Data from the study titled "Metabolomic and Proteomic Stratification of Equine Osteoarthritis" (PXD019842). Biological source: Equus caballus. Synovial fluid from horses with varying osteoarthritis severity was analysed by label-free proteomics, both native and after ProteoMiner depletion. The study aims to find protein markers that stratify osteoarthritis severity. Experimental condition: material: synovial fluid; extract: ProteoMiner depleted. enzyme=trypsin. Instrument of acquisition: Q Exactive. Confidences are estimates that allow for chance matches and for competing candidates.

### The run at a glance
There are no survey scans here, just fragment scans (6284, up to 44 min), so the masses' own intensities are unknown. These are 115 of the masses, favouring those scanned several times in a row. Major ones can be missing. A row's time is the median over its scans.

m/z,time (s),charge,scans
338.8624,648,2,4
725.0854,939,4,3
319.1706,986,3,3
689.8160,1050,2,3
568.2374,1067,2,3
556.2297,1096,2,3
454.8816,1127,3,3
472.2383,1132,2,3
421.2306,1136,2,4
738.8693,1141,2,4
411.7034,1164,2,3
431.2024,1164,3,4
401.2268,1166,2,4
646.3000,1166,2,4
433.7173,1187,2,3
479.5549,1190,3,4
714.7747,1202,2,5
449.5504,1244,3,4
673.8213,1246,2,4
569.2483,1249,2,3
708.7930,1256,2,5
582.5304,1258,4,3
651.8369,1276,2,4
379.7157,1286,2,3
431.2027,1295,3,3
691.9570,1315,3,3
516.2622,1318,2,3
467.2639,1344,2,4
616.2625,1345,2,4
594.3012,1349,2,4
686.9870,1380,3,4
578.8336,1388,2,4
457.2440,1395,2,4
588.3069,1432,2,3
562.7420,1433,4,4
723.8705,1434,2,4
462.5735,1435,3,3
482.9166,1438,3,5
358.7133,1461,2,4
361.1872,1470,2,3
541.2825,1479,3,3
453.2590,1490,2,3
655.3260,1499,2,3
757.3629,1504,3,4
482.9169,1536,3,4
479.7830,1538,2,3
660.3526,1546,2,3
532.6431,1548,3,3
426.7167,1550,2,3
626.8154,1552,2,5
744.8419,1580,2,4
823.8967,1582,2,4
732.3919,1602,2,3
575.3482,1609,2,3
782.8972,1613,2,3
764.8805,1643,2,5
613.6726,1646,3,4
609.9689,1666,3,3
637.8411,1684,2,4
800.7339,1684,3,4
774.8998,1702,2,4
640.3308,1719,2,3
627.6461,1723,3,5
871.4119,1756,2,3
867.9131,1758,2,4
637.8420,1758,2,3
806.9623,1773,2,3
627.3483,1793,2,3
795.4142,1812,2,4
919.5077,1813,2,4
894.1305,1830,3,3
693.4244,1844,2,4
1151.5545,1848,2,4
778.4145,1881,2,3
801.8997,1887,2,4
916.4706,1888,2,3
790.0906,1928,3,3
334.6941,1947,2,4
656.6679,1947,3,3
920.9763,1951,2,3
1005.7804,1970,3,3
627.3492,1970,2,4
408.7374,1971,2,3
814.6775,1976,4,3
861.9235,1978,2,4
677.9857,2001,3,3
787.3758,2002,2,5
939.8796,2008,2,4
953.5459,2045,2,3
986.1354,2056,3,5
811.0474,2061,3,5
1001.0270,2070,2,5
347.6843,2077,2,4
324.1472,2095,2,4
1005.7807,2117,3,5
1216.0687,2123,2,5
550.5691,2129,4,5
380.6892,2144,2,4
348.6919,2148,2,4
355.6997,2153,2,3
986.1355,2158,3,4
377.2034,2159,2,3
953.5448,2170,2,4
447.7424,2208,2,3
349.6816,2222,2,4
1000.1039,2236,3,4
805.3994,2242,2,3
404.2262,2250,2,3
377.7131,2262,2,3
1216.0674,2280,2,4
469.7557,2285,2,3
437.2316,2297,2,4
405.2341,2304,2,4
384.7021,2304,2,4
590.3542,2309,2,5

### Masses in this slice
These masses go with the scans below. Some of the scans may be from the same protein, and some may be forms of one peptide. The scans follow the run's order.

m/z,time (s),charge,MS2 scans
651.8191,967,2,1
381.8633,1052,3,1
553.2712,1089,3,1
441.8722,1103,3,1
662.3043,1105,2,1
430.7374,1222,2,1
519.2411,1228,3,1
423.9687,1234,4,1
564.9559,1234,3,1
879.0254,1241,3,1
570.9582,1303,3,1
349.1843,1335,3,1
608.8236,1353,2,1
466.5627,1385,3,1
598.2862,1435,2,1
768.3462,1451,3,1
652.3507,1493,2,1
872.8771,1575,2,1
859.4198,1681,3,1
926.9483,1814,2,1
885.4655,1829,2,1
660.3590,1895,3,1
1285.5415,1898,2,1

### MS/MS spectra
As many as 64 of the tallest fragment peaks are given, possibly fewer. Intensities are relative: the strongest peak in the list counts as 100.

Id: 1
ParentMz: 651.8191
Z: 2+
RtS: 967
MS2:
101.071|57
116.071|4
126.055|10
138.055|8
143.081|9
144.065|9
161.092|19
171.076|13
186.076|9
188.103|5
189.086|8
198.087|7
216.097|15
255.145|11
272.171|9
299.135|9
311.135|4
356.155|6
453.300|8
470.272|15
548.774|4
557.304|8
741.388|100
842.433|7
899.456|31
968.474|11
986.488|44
Peak annotations:
mz,ion
101.071,immonium Q
161.092,a2
171.076,b2-H2O
188.103,internal-SQ-CO
189.086,b2
198.087,internal-SQ-H2O
216.097,internal-SQ
255.145,y2-NH3
272.171,y2
299.135,b3-H2O
470.272,y4
548.774,y11-H2O++
557.304,y5
741.388,y7
842.433,y8
899.456,y9
968.474,y10-H2O
986.488,y10
ID: TSQSGTPSSPTPR
Reliability: 0.99
Protein: Kallikrein B1 (KLKB1, A0A9L0S4R5)

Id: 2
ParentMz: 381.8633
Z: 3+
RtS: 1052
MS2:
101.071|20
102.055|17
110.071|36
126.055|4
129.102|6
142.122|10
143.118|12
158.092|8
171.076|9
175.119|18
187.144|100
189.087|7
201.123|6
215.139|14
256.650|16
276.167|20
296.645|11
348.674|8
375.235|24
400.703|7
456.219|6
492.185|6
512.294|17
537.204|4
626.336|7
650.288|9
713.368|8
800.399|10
Peak annotations:
mz,ion
102.055,immonium E
110.071,immonium H
158.092,y1-NH3
175.119,y1
187.144,a2
201.123,internal-VT
215.139,b2
256.650,y4++
276.167,y2
348.674,y6-NH3++
375.235,y3
400.703,y7++
456.219,y8-H2O++
512.294,y4
626.336,y5
713.368,y6
800.399,y7
ID: TLESSNHVTR
Reliability: 0.99
Protein: Alpha-2-macroglobulin (A2M, F6RI47)

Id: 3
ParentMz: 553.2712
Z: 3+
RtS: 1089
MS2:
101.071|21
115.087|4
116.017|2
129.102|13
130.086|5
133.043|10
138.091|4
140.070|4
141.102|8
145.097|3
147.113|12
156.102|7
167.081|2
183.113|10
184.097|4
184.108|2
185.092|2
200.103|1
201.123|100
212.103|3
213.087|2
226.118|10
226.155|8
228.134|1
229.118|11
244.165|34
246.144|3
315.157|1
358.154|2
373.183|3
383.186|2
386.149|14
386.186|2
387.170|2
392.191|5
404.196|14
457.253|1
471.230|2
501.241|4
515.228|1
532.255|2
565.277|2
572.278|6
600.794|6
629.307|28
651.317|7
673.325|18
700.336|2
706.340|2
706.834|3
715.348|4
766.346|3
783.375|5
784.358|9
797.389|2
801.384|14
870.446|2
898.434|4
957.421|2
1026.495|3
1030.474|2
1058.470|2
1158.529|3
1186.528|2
Peak annotations:
mz,ion
101.071,immonium Q
129.102,y1-H2O
130.086,y1-NH3
133.043,immonium C(cam)
147.113,y1
185.092,internal-DP-CO
200.103,internal-AQ
201.123,a2
213.087,internal-DP
226.118,internal-PQ
226.155,y2-H2O
229.118,b2
244.165,y2
315.157,y5++
373.183,internal-RTD
386.149,internal-PQC(cam)
386.186,y3-H2O
387.170,y3-NH3
404.196,y3
457.253,internal-TAQR
501.241,y8++
515.228,y4-NH3
532.255,y4
565.277,y9++
600.794,y10++
629.307,y5
651.317,y11++
706.340,y12-H2O++
706.834,y12-NH3++
715.348,y12++
ID: DLQTAQRTDPQC(cam)PK
Reliability: 0.99
Protein: a variant or close relative of Complement C3 (C3, A0A9L0RG95)

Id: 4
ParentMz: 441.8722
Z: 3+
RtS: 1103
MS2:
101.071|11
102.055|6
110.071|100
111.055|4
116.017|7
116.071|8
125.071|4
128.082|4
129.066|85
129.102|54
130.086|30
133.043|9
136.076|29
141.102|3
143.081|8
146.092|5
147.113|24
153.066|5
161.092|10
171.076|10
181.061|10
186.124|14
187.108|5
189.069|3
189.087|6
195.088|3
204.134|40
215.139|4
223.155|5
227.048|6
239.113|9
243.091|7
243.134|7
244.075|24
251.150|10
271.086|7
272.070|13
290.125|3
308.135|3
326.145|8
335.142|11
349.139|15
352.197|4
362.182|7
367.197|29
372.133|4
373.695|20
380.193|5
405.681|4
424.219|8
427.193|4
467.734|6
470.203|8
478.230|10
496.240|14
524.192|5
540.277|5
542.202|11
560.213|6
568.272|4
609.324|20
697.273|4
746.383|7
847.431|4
Peak annotations:
mz,ion
101.071,a1
102.055,immonium E
110.071,immonium H
129.102,y1-H2O
130.086,y1-NH3
133.043,immonium C(cam)
136.076,immonium Y
147.113,y1
161.092,internal-TS-CO
171.076,internal-TS-H2O
186.124,y2-H2O
187.108,y2-NH3
189.087,internal-TS
204.134,y2
215.139,internal-LE-CO
223.155,internal-HL-CO
239.113,internal-TH
243.134,internal-LE
251.150,internal-HL
271.086,b2-H2O
272.070,b2-NH3
308.135,internal-STH-H2O
326.145,internal-STH
349.139,b6-H2O++
352.197,internal-THL
362.182,internal-HLE-H2O
367.197,y3
372.133,b3-H2O
373.695,y6++
380.193,internal-HLE
405.681,b7-H2O++
424.219,y7++
427.193,internal-TSTH
467.734,y8++
470.203,b8-H2O++
478.230,y4-H2O
496.240,y4
560.213,b5-H2O
609.324,y5
697.273,b6-H2O
746.383,y6
847.431,y7
ID: QC(cam)TSTHLEYGK
Reliability: 0.99
Protein: Complement factor H (CFH, F7E3H8)

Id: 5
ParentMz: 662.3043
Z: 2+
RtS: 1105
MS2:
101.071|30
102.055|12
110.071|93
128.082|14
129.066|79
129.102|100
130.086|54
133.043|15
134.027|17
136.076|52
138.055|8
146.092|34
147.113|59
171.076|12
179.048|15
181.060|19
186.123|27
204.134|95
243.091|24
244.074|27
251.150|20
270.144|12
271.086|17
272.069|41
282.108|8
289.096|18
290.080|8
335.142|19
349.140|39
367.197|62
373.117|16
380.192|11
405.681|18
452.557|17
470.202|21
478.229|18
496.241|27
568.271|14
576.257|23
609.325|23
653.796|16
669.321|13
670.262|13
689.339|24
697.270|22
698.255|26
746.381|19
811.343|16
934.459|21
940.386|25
The same neutral mass as scan 4, at another charge and at about the same time. The peaks in common include that scan's y1, y2, y3, y4, y5 and y6.
Peak annotations:
mz,ion
101.071,a1
102.055,immonium E
110.071,immonium H
129.102,y1-H2O
130.086,y1-NH3
133.043,immonium C(cam)
136.076,immonium Y
147.113,y1
186.123,y2-H2O
204.134,y2
251.150,internal-HL
271.086,b2-H2O
272.069,b2-NH3
289.096,b2
349.140,b6-H2O++
367.197,y3
373.117,b3-NH3
380.192,internal-HLE
405.681,b7-H2O++
470.202,b8-H2O++
478.229,y4-H2O
496.241,y4
609.325,y5
653.796,p-NH3++
697.270,b6-H2O
698.255,b6-NH3
746.381,y6
811.343,b7-NH3
934.459,y8
940.386,b8-NH3
ID: QC(cam)TSTHLEYGK
Reliability: 0.99
Protein: Complement factor H (CFH, F7E3H8)

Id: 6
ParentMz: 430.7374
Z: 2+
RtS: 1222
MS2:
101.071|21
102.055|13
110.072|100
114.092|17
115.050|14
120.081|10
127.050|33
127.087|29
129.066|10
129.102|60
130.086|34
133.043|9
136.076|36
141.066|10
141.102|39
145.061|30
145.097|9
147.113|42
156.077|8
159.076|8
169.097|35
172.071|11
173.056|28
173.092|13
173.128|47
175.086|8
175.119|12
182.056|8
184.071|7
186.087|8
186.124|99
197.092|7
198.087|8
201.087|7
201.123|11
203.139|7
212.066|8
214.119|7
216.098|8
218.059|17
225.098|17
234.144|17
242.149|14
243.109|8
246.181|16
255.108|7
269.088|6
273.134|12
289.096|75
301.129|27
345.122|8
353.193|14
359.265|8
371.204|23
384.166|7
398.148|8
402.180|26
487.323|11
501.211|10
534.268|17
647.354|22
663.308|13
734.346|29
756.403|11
Peak annotations:
mz,ion
129.102,y1-H2O
130.086,y1-NH3
133.043,immonium C(cam)
147.113,y1
186.124,a2
197.092,b2-NH3
214.119,b2
246.181,y2
359.265,y3
487.323,y5
647.354,y6
ID: NVC(cam)GALVK
Reliability: 0.99
Protein: Afamin (AFM, F7B3I5)

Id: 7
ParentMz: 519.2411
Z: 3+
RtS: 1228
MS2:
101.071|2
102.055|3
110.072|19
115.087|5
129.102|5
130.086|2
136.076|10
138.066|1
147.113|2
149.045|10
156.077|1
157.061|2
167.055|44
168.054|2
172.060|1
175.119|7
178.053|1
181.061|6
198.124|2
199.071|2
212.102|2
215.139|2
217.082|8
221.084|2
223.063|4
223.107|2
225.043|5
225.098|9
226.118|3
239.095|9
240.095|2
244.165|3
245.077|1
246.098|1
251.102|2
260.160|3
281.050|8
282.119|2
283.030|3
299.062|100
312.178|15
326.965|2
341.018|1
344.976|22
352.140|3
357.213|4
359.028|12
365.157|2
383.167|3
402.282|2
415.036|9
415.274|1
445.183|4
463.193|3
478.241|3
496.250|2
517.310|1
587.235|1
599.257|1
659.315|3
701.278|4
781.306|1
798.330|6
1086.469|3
Peak annotations:
mz,ion
110.072,immonium H
136.076,immonium Y
175.119,y1
282.119,b3
312.178,y2
365.157,b4-H2O
383.167,b4
478.241,b5-H2O
496.250,b5
587.235,y4
659.315,b6
701.278,y5
781.306,y6-NH3
798.330,y6
ID: GSHTLYVPNC(cam)DHR
Reliability: 0.99
Protein: Insulin-like growth factor-binding protein 6 (IGFBP6, A0A9L0RQ35)

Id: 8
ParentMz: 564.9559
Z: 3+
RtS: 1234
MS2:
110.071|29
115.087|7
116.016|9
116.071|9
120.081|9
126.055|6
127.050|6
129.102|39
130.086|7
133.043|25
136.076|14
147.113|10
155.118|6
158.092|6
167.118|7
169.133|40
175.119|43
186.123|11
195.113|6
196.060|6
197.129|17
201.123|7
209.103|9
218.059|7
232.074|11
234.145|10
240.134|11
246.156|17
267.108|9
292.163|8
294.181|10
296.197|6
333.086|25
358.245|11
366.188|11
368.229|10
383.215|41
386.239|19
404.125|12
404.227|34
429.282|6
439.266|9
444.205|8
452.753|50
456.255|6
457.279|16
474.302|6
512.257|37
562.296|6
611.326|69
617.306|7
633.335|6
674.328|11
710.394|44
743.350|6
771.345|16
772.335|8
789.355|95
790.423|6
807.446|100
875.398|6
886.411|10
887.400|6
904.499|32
Peak annotations:
mz,ion
110.071,immonium H
133.043,immonium C(cam)
158.092,y1-NH3
167.118,internal-PP-CO
169.133,internal-PV-CO
175.119,y1
186.123,b2
195.113,internal-PP
197.129,internal-PV
201.123,internal-TV
209.103,internal-HA
218.059,internal-C(cam)G
232.074,internal-AC(cam)
246.156,y2
267.108,internal-EH
294.181,internal-PPV
296.197,internal-PVV
333.086,internal-C(cam)GD
358.245,a4
366.188,y3-NH3
368.229,b4-H2O
383.215,y3
386.239,b4
404.125,internal-AC(cam)GD
404.227,y7++
429.282,a5
439.266,b5-H2O
452.753,y8++
457.279,b5
512.257,y4
562.296,internal-PVVEH
611.326,y5
617.306,b6
633.335,internal-PVVEHA
674.328,b7
710.394,y6
771.345,b8-H2O
772.335,b8-NH3
789.355,b8
790.423,y7-NH3
807.446,y7
886.411,b9
904.499,y8
ID: KGTVAC(cam)GDPPVVEHAR
Reliability: 0.99
Protein: Aggrecan core protein (ACAN, F7C3C6)

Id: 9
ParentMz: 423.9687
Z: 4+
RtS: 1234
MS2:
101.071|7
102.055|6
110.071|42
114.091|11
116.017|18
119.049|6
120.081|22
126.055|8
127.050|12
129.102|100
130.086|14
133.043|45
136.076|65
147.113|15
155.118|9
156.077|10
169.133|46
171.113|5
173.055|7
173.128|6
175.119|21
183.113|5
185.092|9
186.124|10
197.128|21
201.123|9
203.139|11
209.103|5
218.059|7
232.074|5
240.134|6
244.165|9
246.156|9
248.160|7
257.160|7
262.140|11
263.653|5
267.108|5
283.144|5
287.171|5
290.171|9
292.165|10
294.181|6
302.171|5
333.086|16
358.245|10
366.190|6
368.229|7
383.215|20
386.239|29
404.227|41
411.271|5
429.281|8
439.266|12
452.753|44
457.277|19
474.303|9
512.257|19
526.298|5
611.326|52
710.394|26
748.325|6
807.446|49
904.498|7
The same neutral mass as scan 8, in a different charge state and at about the same time. The peaks in common include scan 8's y3, y4, y5, y6, y7, y7++, y8 and y8++.
Peak annotations:
mz,ion
102.055,immonium E
110.071,immonium H
133.043,immonium C(cam)
169.133,internal-PV-CO
171.113,internal-VA
173.055,internal-GD
173.128,internal-TV-CO
175.119,y1
183.113,internal-TV-H2O
186.124,b2
197.128,internal-PV
201.123,internal-TV
209.103,internal-HA
218.059,internal-C(cam)G
232.074,internal-AC(cam)
246.156,y2
267.108,internal-EH
287.171,b3
294.181,internal-PPV
302.171,y8+++
333.086,internal-C(cam)GD
358.245,a4
366.190,y3-NH3
368.229,b4-H2O
383.215,y3
386.239,b4
404.227,y7++
429.281,a5
439.266,b5-H2O
452.753,y8++
457.277,b5
512.257,y4
611.326,y5
710.394,y6
807.446,y7
904.498,y8
ID: KGTVAC(cam)GDPPVVEHAR
Reliability: 0.99
Protein: Aggrecan core protein (ACAN, F7C3C6)

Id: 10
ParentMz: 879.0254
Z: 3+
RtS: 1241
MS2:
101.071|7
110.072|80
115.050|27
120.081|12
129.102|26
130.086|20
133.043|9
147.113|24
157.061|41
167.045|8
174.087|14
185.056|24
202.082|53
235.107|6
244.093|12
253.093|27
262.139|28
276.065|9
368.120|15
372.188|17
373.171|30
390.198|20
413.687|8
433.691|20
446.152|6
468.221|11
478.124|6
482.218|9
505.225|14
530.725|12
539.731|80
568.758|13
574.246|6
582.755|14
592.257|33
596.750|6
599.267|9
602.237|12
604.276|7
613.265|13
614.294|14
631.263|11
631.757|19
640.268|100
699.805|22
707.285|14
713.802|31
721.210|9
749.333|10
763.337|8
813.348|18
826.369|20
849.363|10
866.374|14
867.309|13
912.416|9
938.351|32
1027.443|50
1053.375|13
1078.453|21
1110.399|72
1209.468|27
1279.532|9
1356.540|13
Peak annotations:
mz,ion
101.071,immonium Q
110.072,immonium H
120.081,immonium F
129.102,y1-H2O
130.086,y1-NH3
133.043,immonium C(cam)
147.113,y1
174.087,a2
185.056,b2-NH3
202.082,b2
244.093,internal-DQ
253.093,internal-DH
262.139,y2
276.065,internal-C(cam)D
368.120,internal-DHD
372.188,y3-H2O
373.171,y3-NH3
390.198,y3
446.152,internal-DSDQ
478.124,internal-C(cam)DSD
505.225,y4
574.246,y5-H2O
582.755,b10++
592.257,y5
631.263,b11-H2O++
631.757,b11-NH3++
640.268,b11++
707.285,y6
713.802,b12++
763.337,b13++
813.348,b7
849.363,b15++
867.309,y7
912.416,b8
938.351,y8
1027.443,b9
1053.375,y9
1110.399,y10
1209.468,y11
1279.532,b11
1356.540,y12
ID: SNPDQRDVDHDFVGDAC(cam)DSDQDK
Reliability: 0.99
Protein: Cartilage oligomeric matrix protein (COMP, F6U3D3)

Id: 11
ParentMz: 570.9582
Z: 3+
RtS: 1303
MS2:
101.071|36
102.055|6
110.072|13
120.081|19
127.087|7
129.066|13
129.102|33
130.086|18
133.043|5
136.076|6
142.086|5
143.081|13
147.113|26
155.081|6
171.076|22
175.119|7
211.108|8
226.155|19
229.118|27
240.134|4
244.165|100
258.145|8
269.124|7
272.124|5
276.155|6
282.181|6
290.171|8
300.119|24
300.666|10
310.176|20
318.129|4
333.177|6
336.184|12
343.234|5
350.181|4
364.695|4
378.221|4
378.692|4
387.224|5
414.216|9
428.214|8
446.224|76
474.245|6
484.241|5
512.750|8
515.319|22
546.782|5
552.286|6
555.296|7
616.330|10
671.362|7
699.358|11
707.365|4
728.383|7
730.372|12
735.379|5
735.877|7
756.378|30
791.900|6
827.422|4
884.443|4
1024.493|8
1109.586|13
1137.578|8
Peak annotations:
mz,ion
101.071,a2
102.055,immonium E
120.081,immonium F
129.066,b2
129.102,y1-H2O
130.086,y1-NH3
147.113,y1
258.145,y2-H2O
269.124,internal-GPN
276.155,y2
300.119,internal-P(ox)GE
333.177,y3
378.692,b8++
414.216,b9++
428.214,y4-H2O
446.224,y4
474.245,internal-P(ox)GFR
616.330,y6
728.383,a8
730.372,y7
735.379,y15++
735.877,y15++ isotope
756.378,b8
791.900,y16++
827.422,b9
884.443,b10
ID: GAP(ox)GFRGPAGPNGLP(ox)GEK
Reliability: 0.75
Protein: Collagen type III alpha 1 chain (COL3A1, A0A9L0T3T3), if the peptide is right

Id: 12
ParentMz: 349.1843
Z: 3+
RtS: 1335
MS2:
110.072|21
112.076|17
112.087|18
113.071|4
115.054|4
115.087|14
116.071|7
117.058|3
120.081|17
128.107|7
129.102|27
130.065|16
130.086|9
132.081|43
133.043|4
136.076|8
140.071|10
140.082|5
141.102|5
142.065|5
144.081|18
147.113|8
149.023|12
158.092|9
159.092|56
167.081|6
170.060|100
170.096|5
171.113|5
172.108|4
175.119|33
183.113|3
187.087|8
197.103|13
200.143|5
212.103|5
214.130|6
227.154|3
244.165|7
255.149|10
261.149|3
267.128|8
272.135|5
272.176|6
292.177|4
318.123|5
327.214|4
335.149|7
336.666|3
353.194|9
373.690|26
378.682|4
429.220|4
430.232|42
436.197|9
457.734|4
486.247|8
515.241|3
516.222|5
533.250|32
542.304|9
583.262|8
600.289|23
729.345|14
Peak annotations:
mz,ion
112.087,immonium R-NH3
133.043,immonium C(cam)
158.092,y1-NH3
159.092,immonium W
175.119,y1
267.128,y4++
272.176,a2
318.123,y2-NH3
327.214,internal-IGR
335.149,y2
336.666,y5-NH3++
373.690,y6++
430.232,y7++
436.197,y3
515.241,y4-H2O
516.222,y4-NH3
533.250,y4
729.345,y6-NH3
ID: WIGRPTC(cam)R
Reliability: 0.99
Protein: Complement factor H (CFH, F7E3H8)

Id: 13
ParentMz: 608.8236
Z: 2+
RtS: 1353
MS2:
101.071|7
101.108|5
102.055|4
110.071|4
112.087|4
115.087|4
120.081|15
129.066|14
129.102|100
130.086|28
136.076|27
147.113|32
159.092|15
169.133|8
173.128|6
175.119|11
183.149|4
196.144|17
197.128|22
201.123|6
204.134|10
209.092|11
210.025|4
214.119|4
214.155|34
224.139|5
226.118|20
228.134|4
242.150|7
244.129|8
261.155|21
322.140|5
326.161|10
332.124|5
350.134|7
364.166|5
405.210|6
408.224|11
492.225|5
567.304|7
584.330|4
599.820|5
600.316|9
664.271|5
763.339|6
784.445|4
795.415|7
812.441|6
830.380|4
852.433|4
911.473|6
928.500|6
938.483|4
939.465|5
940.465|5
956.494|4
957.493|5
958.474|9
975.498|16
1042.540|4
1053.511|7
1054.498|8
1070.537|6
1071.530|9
Peak annotations:
mz,ion
101.071,a1
101.108,immonium K
102.055,immonium E
112.087,immonium R-NH3
129.102,y1-H2O
130.086,y1-NH3
147.113,y1
159.092,immonium W
214.155,a2
224.139,b2-H2O
242.150,b2
244.129,y2-NH3
261.155,y2
405.210,y4
567.304,b4-NH3
584.330,b4
599.820,p-H2O++
600.316,p-NH3++
784.445,a6
795.415,b6-NH3
812.441,b6
852.433,b7-NH3
928.500,a8
938.483,b8-H2O
939.465,b8-NH3
940.465,b8-NH3 isotope
956.494,b8
957.493,y8-H2O
958.474,y8-NH3
975.498,y8
1042.540,a9
1053.511,b9-NH3
1070.537,b9
ID: QIWRVEGSNK
Reliability: 0.99
Protein: Gelsolin (GSN, Q28372)

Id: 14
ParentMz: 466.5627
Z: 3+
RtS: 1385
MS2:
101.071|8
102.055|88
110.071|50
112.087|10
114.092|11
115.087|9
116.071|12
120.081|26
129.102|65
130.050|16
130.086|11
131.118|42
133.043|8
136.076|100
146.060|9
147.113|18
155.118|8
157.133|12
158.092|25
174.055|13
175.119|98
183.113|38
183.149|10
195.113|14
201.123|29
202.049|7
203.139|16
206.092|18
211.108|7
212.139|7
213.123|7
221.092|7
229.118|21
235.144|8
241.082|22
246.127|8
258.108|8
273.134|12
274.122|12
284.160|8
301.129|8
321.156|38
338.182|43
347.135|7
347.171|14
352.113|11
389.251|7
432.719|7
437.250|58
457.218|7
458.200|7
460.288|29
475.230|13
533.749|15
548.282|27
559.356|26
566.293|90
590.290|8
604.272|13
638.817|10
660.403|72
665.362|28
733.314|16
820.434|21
Peak annotations:
mz,ion
101.071,immonium Q
102.055,immonium E
112.087,immonium R-NH3
136.076,immonium Y
158.092,y1-NH3
175.119,y1
321.156,y2-NH3
338.182,y2
347.171,b2
437.250,y3
457.218,b3-H2O
458.200,b3-NH3
475.230,b3
548.282,y4-H2O
566.293,y4
604.272,b4
665.362,y5
733.314,b5
ID: KW(diox)QEEVEVYR
Reliability: 0.90
Protein: Apolipoprotein A-I (APOA1, A0A9L0RR06)

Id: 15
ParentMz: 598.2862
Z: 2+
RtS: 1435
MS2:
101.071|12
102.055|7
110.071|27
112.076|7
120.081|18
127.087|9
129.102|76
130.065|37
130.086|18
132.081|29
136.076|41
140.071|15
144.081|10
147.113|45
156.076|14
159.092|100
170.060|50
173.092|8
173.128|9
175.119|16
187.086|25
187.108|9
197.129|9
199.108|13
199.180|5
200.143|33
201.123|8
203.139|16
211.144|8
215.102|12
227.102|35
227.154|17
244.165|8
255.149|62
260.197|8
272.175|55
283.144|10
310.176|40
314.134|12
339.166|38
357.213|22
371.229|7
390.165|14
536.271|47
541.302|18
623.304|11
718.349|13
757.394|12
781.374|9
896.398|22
Peak annotations:
mz,ion
102.055,immonium E
129.102,y1-H2O
130.086,y1-NH3
136.076,immonium Y
147.113,y1
159.092,immonium W
272.175,a2
310.176,y2
314.134,internal-SPE
390.165,internal-PEY
536.271,y4
623.304,y5
781.374,y7
896.398,y8
ID: WLDGTSPEYK
Reliability: 0.99
Protein: Collectin-12 (COLEC12, A0A9L0TQZ5)

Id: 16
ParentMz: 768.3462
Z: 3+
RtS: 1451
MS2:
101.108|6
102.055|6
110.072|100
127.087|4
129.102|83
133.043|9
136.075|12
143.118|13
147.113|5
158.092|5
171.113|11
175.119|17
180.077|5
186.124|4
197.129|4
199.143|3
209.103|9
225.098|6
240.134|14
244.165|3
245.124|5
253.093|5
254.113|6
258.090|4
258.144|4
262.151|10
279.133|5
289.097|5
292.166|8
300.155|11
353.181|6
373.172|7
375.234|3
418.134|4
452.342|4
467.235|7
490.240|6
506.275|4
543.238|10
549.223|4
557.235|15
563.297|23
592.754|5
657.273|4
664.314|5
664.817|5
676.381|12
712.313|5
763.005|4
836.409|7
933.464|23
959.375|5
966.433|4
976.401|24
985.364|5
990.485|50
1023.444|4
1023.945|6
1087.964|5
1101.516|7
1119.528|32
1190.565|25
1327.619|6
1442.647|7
Peak annotations:
mz,ion
101.108,a1
102.055,immonium E
110.072,immonium H
133.043,immonium C(cam)
143.118,internal-LG-CO
158.092,y1-NH3
171.113,internal-LG
175.119,y1
209.103,internal-HA
225.098,internal-DH-CO
240.134,b2-H2O
245.124,y2-NH3
253.093,internal-DH
258.090,internal-PC(cam)
258.144,b2
262.151,y2
289.097,internal-C(cam)Q
373.172,b3
375.234,y3
467.235,y8++
506.275,y4
557.235,b9++
563.297,y5
592.754,b10++
657.273,b11++
664.314,y12++
664.817,y12++ isotope
676.381,y6
836.409,y7
933.464,y8
959.375,b8-NH3
976.401,b8
990.485,y9
1023.444,y18++
1023.945,y18++ isotope
1087.964,y19++
1101.516,y10-H2O
1119.528,y10
1190.565,y11
1327.619,y12
1442.647,y13
ID: KEDSC(cam)QLDHAEGPC(cam)LGMISR
Reliability: 0.99
Protein: Protein AMBP (AMBP, A0A5F5PEG5)

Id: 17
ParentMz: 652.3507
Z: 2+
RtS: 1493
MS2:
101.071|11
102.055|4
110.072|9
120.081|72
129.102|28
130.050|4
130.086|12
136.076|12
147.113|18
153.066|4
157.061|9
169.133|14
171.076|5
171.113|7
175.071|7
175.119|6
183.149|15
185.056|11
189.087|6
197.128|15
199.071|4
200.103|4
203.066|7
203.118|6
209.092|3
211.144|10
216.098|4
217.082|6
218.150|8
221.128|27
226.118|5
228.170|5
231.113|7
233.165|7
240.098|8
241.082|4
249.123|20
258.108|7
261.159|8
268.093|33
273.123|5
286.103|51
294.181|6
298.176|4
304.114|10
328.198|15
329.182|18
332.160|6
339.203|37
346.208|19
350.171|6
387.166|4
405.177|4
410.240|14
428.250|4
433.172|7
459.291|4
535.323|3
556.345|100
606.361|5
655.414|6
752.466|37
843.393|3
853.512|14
Peak annotations:
mz,ion
101.071,immonium Q
120.081,immonium F
129.102,y1-H2O
130.086,y1-NH3
147.113,y1
169.133,internal-PV-CO
171.076,internal-ST-H2O
175.071,a2
183.149,internal-PI-CO
185.056,b2-H2O
189.087,internal-ST
197.128,internal-PV
200.103,internal-QA
203.066,b2
211.144,internal-PI
218.150,y2
221.128,internal-TF-CO
231.113,internal-TF-H2O
249.123,internal-TF
286.103,b3-H2O
294.181,internal-PVP
298.176,internal-TPV
304.114,b3
328.198,y3-H2O
329.182,y3-NH3
332.160,internal-TFT-H2O
339.203,internal-PIQ
346.208,y3
350.171,internal-TFT
410.240,internal-PIQA
433.172,b4-H2O
459.291,y4
535.323,internal-PVPIQ
556.345,y5
606.361,internal-PVPIQA
655.414,y6
752.466,y7
853.512,y8
ID: DSTFTPVPIQAK
Reliability: 0.99
Protein: Angiotensinogen (AGT, F6W4R2)

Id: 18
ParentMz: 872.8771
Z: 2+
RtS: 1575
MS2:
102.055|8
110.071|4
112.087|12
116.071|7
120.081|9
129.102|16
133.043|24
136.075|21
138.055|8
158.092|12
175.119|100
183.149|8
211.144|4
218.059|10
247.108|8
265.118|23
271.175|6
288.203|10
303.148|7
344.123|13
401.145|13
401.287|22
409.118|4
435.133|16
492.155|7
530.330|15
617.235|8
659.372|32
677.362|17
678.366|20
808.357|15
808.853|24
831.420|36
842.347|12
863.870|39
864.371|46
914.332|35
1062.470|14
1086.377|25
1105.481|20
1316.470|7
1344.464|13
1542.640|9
Peak annotations:
mz,ion
102.055,immonium E
112.087,immonium R-NH3
133.043,immonium C(cam)
136.075,immonium Y
158.092,y1-NH3
175.119,y1
183.149,internal-IP-CO
211.144,internal-IP
218.059,internal-C(cam)G
271.175,y2-NH3
288.203,y2
401.287,y3
530.330,y4
659.372,y5
831.420,y7
863.870,p-H2O++
864.371,p-NH3++
914.332,b8
1086.377,b10
1316.470,a12
1344.464,b12
ID: EYC(cam)GIPGDGDEELLR with a sodium ion in place of a proton (+21.982 Da) (unlocalised)
Reliability: 0.40
Protein: Protein AMBP (AMBP, A0A5F5PEG5), if the peptide is right

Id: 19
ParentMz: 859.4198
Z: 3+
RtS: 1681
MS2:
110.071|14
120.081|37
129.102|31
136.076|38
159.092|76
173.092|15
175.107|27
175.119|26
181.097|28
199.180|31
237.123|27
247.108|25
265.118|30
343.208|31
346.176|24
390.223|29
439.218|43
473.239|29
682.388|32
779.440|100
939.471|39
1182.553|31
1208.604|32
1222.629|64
Peak annotations:
mz,ion
110.071,immonium H
159.092,immonium W
173.092,internal-TA
175.119,y1
199.180,a2
343.208,y3
390.223,y7++
682.388,y6
779.440,y7
939.471,y8
1182.553,b11
1208.604,y11
ID: LIDALESHSDTWPTAC(cam)PPLEPAR
Reliability: 0.90
Protein: Sulfhydryl oxidase (QSOX1, A0A9L0S1K0)

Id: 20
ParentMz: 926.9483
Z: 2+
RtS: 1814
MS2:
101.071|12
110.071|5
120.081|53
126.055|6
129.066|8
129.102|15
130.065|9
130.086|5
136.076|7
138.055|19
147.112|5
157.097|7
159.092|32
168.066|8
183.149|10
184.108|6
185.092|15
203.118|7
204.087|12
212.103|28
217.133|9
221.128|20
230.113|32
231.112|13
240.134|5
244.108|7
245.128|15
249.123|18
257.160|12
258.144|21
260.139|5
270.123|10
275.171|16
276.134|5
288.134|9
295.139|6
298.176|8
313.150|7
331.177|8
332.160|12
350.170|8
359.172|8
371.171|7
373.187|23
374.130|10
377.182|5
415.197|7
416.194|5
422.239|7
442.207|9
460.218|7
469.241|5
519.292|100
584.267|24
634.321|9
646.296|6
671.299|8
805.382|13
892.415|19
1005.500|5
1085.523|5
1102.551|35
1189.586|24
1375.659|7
Peak annotations:
mz,ion
101.071,a2
120.081,immonium F
129.066,b2
129.102,y1-H2O
130.086,y1-NH3
147.112,y1
157.097,internal-SP-CO
159.092,immonium W
185.092,internal-SP
212.103,b3-H2O
217.133,internal-PF-CO
221.128,internal-TF-CO
230.113,b3
231.112,internal-TF-H2O
245.128,internal-PF
249.123,internal-TF
257.160,y2-H2O
258.144,y2-NH3
260.139,internal-TW-CO
270.123,internal-TW-H2O
275.171,y2
276.134,internal-FQ
288.134,internal-TW
298.176,internal-SPL
332.160,internal-TFT-H2O
350.170,internal-TFT
359.172,b4-H2O
371.171,internal-WSP
373.187,internal-PFQ
374.130,internal-SGND
377.182,b4
422.239,y3
460.218,b5-H2O
469.241,internal-PLSGN
519.292,y4
584.267,internal-PLSGND
634.321,y5
646.296,b6-H2O
805.382,y7
892.415,y8
1005.500,y9
1085.523,y10-NH3
1102.551,y10
1189.586,y11
1375.659,y12
ID: GATFTWSPLSGNDPFQK
Reliability: 0.99
Protein: Ig-like domain-containing protein (H9GZV1)

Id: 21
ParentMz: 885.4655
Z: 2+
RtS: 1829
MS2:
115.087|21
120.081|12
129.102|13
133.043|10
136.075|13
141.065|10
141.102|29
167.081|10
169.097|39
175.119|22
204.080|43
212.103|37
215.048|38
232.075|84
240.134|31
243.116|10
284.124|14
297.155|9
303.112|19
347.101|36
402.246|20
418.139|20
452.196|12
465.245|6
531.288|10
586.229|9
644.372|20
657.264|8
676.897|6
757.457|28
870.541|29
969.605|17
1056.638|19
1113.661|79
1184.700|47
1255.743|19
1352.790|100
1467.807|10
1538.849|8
Peak annotations:
mz,ion
133.043,immonium C(cam)
141.102,internal-PA-CO
169.097,internal-PA
175.119,y1
204.080,a2
232.075,b2
240.134,internal-PAA
284.124,internal-ADP
297.155,internal-PAAG
303.112,b3
347.101,internal-C(cam)AD
402.246,y3
418.139,b4
531.288,y4
586.229,b6
644.372,y5
657.264,b7
676.897,y13++
757.457,y6
870.541,y7
969.605,y8
1056.638,y9
1113.661,y10
1184.700,y11
1255.743,y12
1352.790,y13
1467.807,y14
1538.849,y15
ID: AC(cam)ADPAAGSVILLENLR
Reliability: 0.99
Protein: Phosphoglycerate kinase 1 (PGK1, P00559)

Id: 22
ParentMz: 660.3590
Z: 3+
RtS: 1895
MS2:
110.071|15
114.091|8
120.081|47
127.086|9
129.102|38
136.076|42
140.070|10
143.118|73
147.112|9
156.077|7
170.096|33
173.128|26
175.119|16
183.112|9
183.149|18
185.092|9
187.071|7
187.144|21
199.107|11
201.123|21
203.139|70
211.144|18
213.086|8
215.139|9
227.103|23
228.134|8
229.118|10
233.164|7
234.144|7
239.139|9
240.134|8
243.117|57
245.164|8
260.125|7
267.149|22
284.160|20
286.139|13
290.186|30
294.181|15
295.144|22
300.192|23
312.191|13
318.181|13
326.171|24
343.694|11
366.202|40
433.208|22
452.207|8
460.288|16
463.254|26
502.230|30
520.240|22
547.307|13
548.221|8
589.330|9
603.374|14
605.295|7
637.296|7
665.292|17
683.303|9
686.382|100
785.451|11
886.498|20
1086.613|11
Peak annotations:
mz,ion
120.081,immonium F
136.076,immonium Y
143.118,a1
175.119,y1
290.186,a2
294.181,internal-PIT-H2O
300.192,internal-VTV
312.191,internal-PIT
318.181,b2
326.171,internal-VPE
343.694,y6++
433.208,b3
460.288,y4
502.230,b4-H2O
520.240,b4
589.330,y5
665.292,b5-H2O
683.303,b5
686.382,y6
785.451,y7
886.498,y8
1086.613,y10
ID: (cam)-LFDSYPITVTVPEVVSR
Reliability: 0.40
Protein: Clusterin (CLU, Q29482), if the peptide is right

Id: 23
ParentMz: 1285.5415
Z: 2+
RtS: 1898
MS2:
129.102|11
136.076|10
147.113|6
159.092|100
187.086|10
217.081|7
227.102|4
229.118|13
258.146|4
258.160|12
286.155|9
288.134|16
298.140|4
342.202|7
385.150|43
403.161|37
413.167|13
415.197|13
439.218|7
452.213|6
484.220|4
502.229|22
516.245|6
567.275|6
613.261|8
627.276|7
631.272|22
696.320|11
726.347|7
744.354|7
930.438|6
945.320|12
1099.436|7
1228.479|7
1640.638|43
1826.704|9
Peak annotations:
mz,ion
129.102,y1-H2O
136.076,immonium Y
147.113,y1
159.092,immonium W
217.081,b2
227.102,internal-PE
229.118,internal-VE
258.146,y2-H2O
258.160,internal-WV-CO
286.155,internal-WV
288.134,internal-TW
298.140,internal-PEA
342.202,internal-VEL
385.150,b3-H2O
403.161,b3
413.167,internal-PEAD
415.197,internal-WVE
439.218,y3
484.220,b4-H2O
502.229,b4
516.245,internal-TWVE
567.275,y4
613.261,b5-H2O
631.272,b5
696.320,y5
726.347,b6-H2O
744.354,b6
930.438,b7
1099.436,y8
1228.479,y9
1640.638,y13
1826.704,y14
ID: DTWVELWPEADEC(cam)QDEQYEK
Reliability: 0.99
Protein: a variant or close relative of Complement C3 (C3, A0A9L0RG95)

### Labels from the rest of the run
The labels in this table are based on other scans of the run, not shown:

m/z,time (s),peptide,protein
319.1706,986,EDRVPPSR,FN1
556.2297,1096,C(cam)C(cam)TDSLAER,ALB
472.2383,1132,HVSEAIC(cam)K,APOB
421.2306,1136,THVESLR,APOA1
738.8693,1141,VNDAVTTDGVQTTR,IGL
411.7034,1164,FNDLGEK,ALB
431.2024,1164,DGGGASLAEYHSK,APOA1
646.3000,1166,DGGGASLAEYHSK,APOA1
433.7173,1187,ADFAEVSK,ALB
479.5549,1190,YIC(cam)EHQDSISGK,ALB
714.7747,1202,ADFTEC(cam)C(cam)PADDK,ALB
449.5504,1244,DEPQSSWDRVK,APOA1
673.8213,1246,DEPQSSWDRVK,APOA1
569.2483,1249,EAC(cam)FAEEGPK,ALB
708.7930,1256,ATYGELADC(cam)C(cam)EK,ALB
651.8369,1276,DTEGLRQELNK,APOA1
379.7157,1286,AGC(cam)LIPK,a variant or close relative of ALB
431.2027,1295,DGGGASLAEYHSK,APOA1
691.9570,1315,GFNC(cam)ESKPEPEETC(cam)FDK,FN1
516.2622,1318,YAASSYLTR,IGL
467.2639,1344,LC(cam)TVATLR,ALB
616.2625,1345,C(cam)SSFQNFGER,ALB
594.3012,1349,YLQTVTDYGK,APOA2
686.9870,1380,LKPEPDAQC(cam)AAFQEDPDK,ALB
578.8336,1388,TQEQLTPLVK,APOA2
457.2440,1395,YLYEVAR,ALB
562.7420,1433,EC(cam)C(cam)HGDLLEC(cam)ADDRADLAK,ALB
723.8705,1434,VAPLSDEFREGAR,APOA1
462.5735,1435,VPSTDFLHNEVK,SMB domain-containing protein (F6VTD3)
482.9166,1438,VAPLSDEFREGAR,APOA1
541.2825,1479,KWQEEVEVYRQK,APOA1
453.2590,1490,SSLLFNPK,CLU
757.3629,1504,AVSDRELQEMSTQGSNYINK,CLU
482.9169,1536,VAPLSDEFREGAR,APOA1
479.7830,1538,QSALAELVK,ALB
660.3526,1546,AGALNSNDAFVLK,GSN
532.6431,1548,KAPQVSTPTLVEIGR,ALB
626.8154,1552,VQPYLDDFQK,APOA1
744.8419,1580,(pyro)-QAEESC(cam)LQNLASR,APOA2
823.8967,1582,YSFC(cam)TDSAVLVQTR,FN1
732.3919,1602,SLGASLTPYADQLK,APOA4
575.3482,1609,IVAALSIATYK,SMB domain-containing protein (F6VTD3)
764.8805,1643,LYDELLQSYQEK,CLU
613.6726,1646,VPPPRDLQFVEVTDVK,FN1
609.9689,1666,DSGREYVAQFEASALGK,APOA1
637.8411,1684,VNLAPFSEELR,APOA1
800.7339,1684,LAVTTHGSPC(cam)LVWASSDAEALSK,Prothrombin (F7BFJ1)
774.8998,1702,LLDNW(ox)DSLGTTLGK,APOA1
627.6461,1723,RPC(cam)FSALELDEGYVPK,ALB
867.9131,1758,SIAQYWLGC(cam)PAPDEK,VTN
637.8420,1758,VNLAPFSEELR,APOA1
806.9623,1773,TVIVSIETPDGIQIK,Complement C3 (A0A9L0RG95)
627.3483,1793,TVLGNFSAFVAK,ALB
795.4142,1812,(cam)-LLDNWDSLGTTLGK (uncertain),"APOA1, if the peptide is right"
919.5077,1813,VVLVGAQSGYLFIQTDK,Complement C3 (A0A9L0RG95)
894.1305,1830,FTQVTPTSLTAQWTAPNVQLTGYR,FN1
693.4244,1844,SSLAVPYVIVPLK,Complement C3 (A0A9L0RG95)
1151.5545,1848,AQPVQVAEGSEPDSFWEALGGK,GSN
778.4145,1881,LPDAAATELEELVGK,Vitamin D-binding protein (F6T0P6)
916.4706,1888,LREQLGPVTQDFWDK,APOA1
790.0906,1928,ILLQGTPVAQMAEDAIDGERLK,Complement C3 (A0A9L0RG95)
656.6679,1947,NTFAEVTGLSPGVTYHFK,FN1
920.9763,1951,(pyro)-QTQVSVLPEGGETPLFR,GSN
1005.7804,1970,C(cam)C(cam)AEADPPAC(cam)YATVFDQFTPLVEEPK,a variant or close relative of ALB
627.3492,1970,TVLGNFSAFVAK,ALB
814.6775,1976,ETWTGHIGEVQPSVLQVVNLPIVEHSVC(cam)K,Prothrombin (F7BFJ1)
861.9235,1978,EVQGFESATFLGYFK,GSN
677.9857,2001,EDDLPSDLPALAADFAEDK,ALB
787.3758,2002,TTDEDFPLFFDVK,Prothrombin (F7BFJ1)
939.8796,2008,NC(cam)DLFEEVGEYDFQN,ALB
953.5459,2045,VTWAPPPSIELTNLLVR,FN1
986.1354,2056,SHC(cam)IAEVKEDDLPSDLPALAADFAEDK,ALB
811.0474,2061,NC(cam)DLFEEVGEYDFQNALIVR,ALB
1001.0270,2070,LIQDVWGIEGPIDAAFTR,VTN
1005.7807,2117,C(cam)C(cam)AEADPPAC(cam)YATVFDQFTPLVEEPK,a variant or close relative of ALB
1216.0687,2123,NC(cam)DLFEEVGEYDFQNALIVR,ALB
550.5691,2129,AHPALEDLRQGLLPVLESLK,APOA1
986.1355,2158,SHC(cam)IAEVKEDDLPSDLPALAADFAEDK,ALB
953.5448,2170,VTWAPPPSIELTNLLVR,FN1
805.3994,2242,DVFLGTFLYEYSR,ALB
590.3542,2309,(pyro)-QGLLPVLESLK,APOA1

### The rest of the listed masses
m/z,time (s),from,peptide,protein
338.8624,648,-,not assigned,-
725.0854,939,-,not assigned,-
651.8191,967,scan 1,TSQSGTPSSPTPR,KLKB1
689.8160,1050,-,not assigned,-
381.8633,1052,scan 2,TLESSNHVTR,A2M
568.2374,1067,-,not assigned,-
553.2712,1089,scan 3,DLQTAQRTDPQC(cam)PK,a variant or close relative of Complement C3 (A0A9L0RG95)
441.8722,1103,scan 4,QC(cam)TSTHLEYGK,CFH
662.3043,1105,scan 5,QC(cam)TSTHLEYGK,CFH
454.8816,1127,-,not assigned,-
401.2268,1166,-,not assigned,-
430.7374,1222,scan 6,NVC(cam)GALVK,AFM
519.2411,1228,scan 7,GSHTLYVPNC(cam)DHR,IGFBP6
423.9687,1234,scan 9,KGTVAC(cam)GDPPVVEHAR,ACAN
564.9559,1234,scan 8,KGTVAC(cam)GDPPVVEHAR,ACAN
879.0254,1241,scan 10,SNPDQRDVDHDFVGDAC(cam)DSDQDK,COMP
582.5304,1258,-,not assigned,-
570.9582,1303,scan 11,GAP(ox)GFRGPAGPNGLP(ox)GEK (uncertain),"COL3A1, if the peptide is right"
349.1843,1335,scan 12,WIGRPTC(cam)R,CFH
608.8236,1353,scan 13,QIWRVEGSNK,GSN
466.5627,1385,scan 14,KW(diox)QEEVEVYR,APOA1
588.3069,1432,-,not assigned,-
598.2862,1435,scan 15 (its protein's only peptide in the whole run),WLDGTSPEYK,COLEC12 (rests on one peptide)
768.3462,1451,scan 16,KEDSC(cam)QLDHAEGPC(cam)LGMISR,AMBP
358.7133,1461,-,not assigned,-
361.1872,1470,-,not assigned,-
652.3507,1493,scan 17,DSTFTPVPIQAK,AGT
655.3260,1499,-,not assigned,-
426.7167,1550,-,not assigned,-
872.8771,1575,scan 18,"EYC(cam)GIPGDGDEELLR plus a sodium ion in place of a proton (+21.982 Da), site not determined (only a guess)","AMBP, if the peptide is right"
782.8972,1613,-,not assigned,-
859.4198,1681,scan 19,LIDALESHSDTWPTAC(cam)PPLEPAR,QSOX1
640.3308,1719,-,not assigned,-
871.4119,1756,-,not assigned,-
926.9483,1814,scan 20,GATFTWSPLSGNDPFQK,Ig-like domain-containing protein (H9GZV1)
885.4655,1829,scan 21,AC(cam)ADPAAGSVILLENLR,PGK1
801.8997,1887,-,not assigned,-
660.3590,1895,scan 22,(cam)-LFDSYPITVTVPEVVSR (only a guess),"CLU, if the peptide is right"
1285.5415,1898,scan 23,DTWVELWPEADEC(cam)QDEQYEK,a variant or close relative of Complement C3 (A0A9L0RG95)
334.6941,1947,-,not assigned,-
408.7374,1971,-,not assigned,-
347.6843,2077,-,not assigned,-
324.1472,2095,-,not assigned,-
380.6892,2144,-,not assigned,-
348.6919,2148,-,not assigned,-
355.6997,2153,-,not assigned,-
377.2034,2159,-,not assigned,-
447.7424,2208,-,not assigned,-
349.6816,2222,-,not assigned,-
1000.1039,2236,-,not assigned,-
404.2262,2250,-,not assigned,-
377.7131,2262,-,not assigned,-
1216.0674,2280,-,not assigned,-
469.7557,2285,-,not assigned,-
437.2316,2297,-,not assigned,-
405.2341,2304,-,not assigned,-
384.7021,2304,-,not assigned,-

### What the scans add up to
- Scans 3 and 23: 2 peptides of Complement C3 (C3, A0A9L0RG95) or of its close relatives.
- Scans 4, 5 and 12: 2 peptides of Complement factor H (CFH, F7E3H8). These scans cover residues 396-406 and 1051-1058 of its 1192 residues.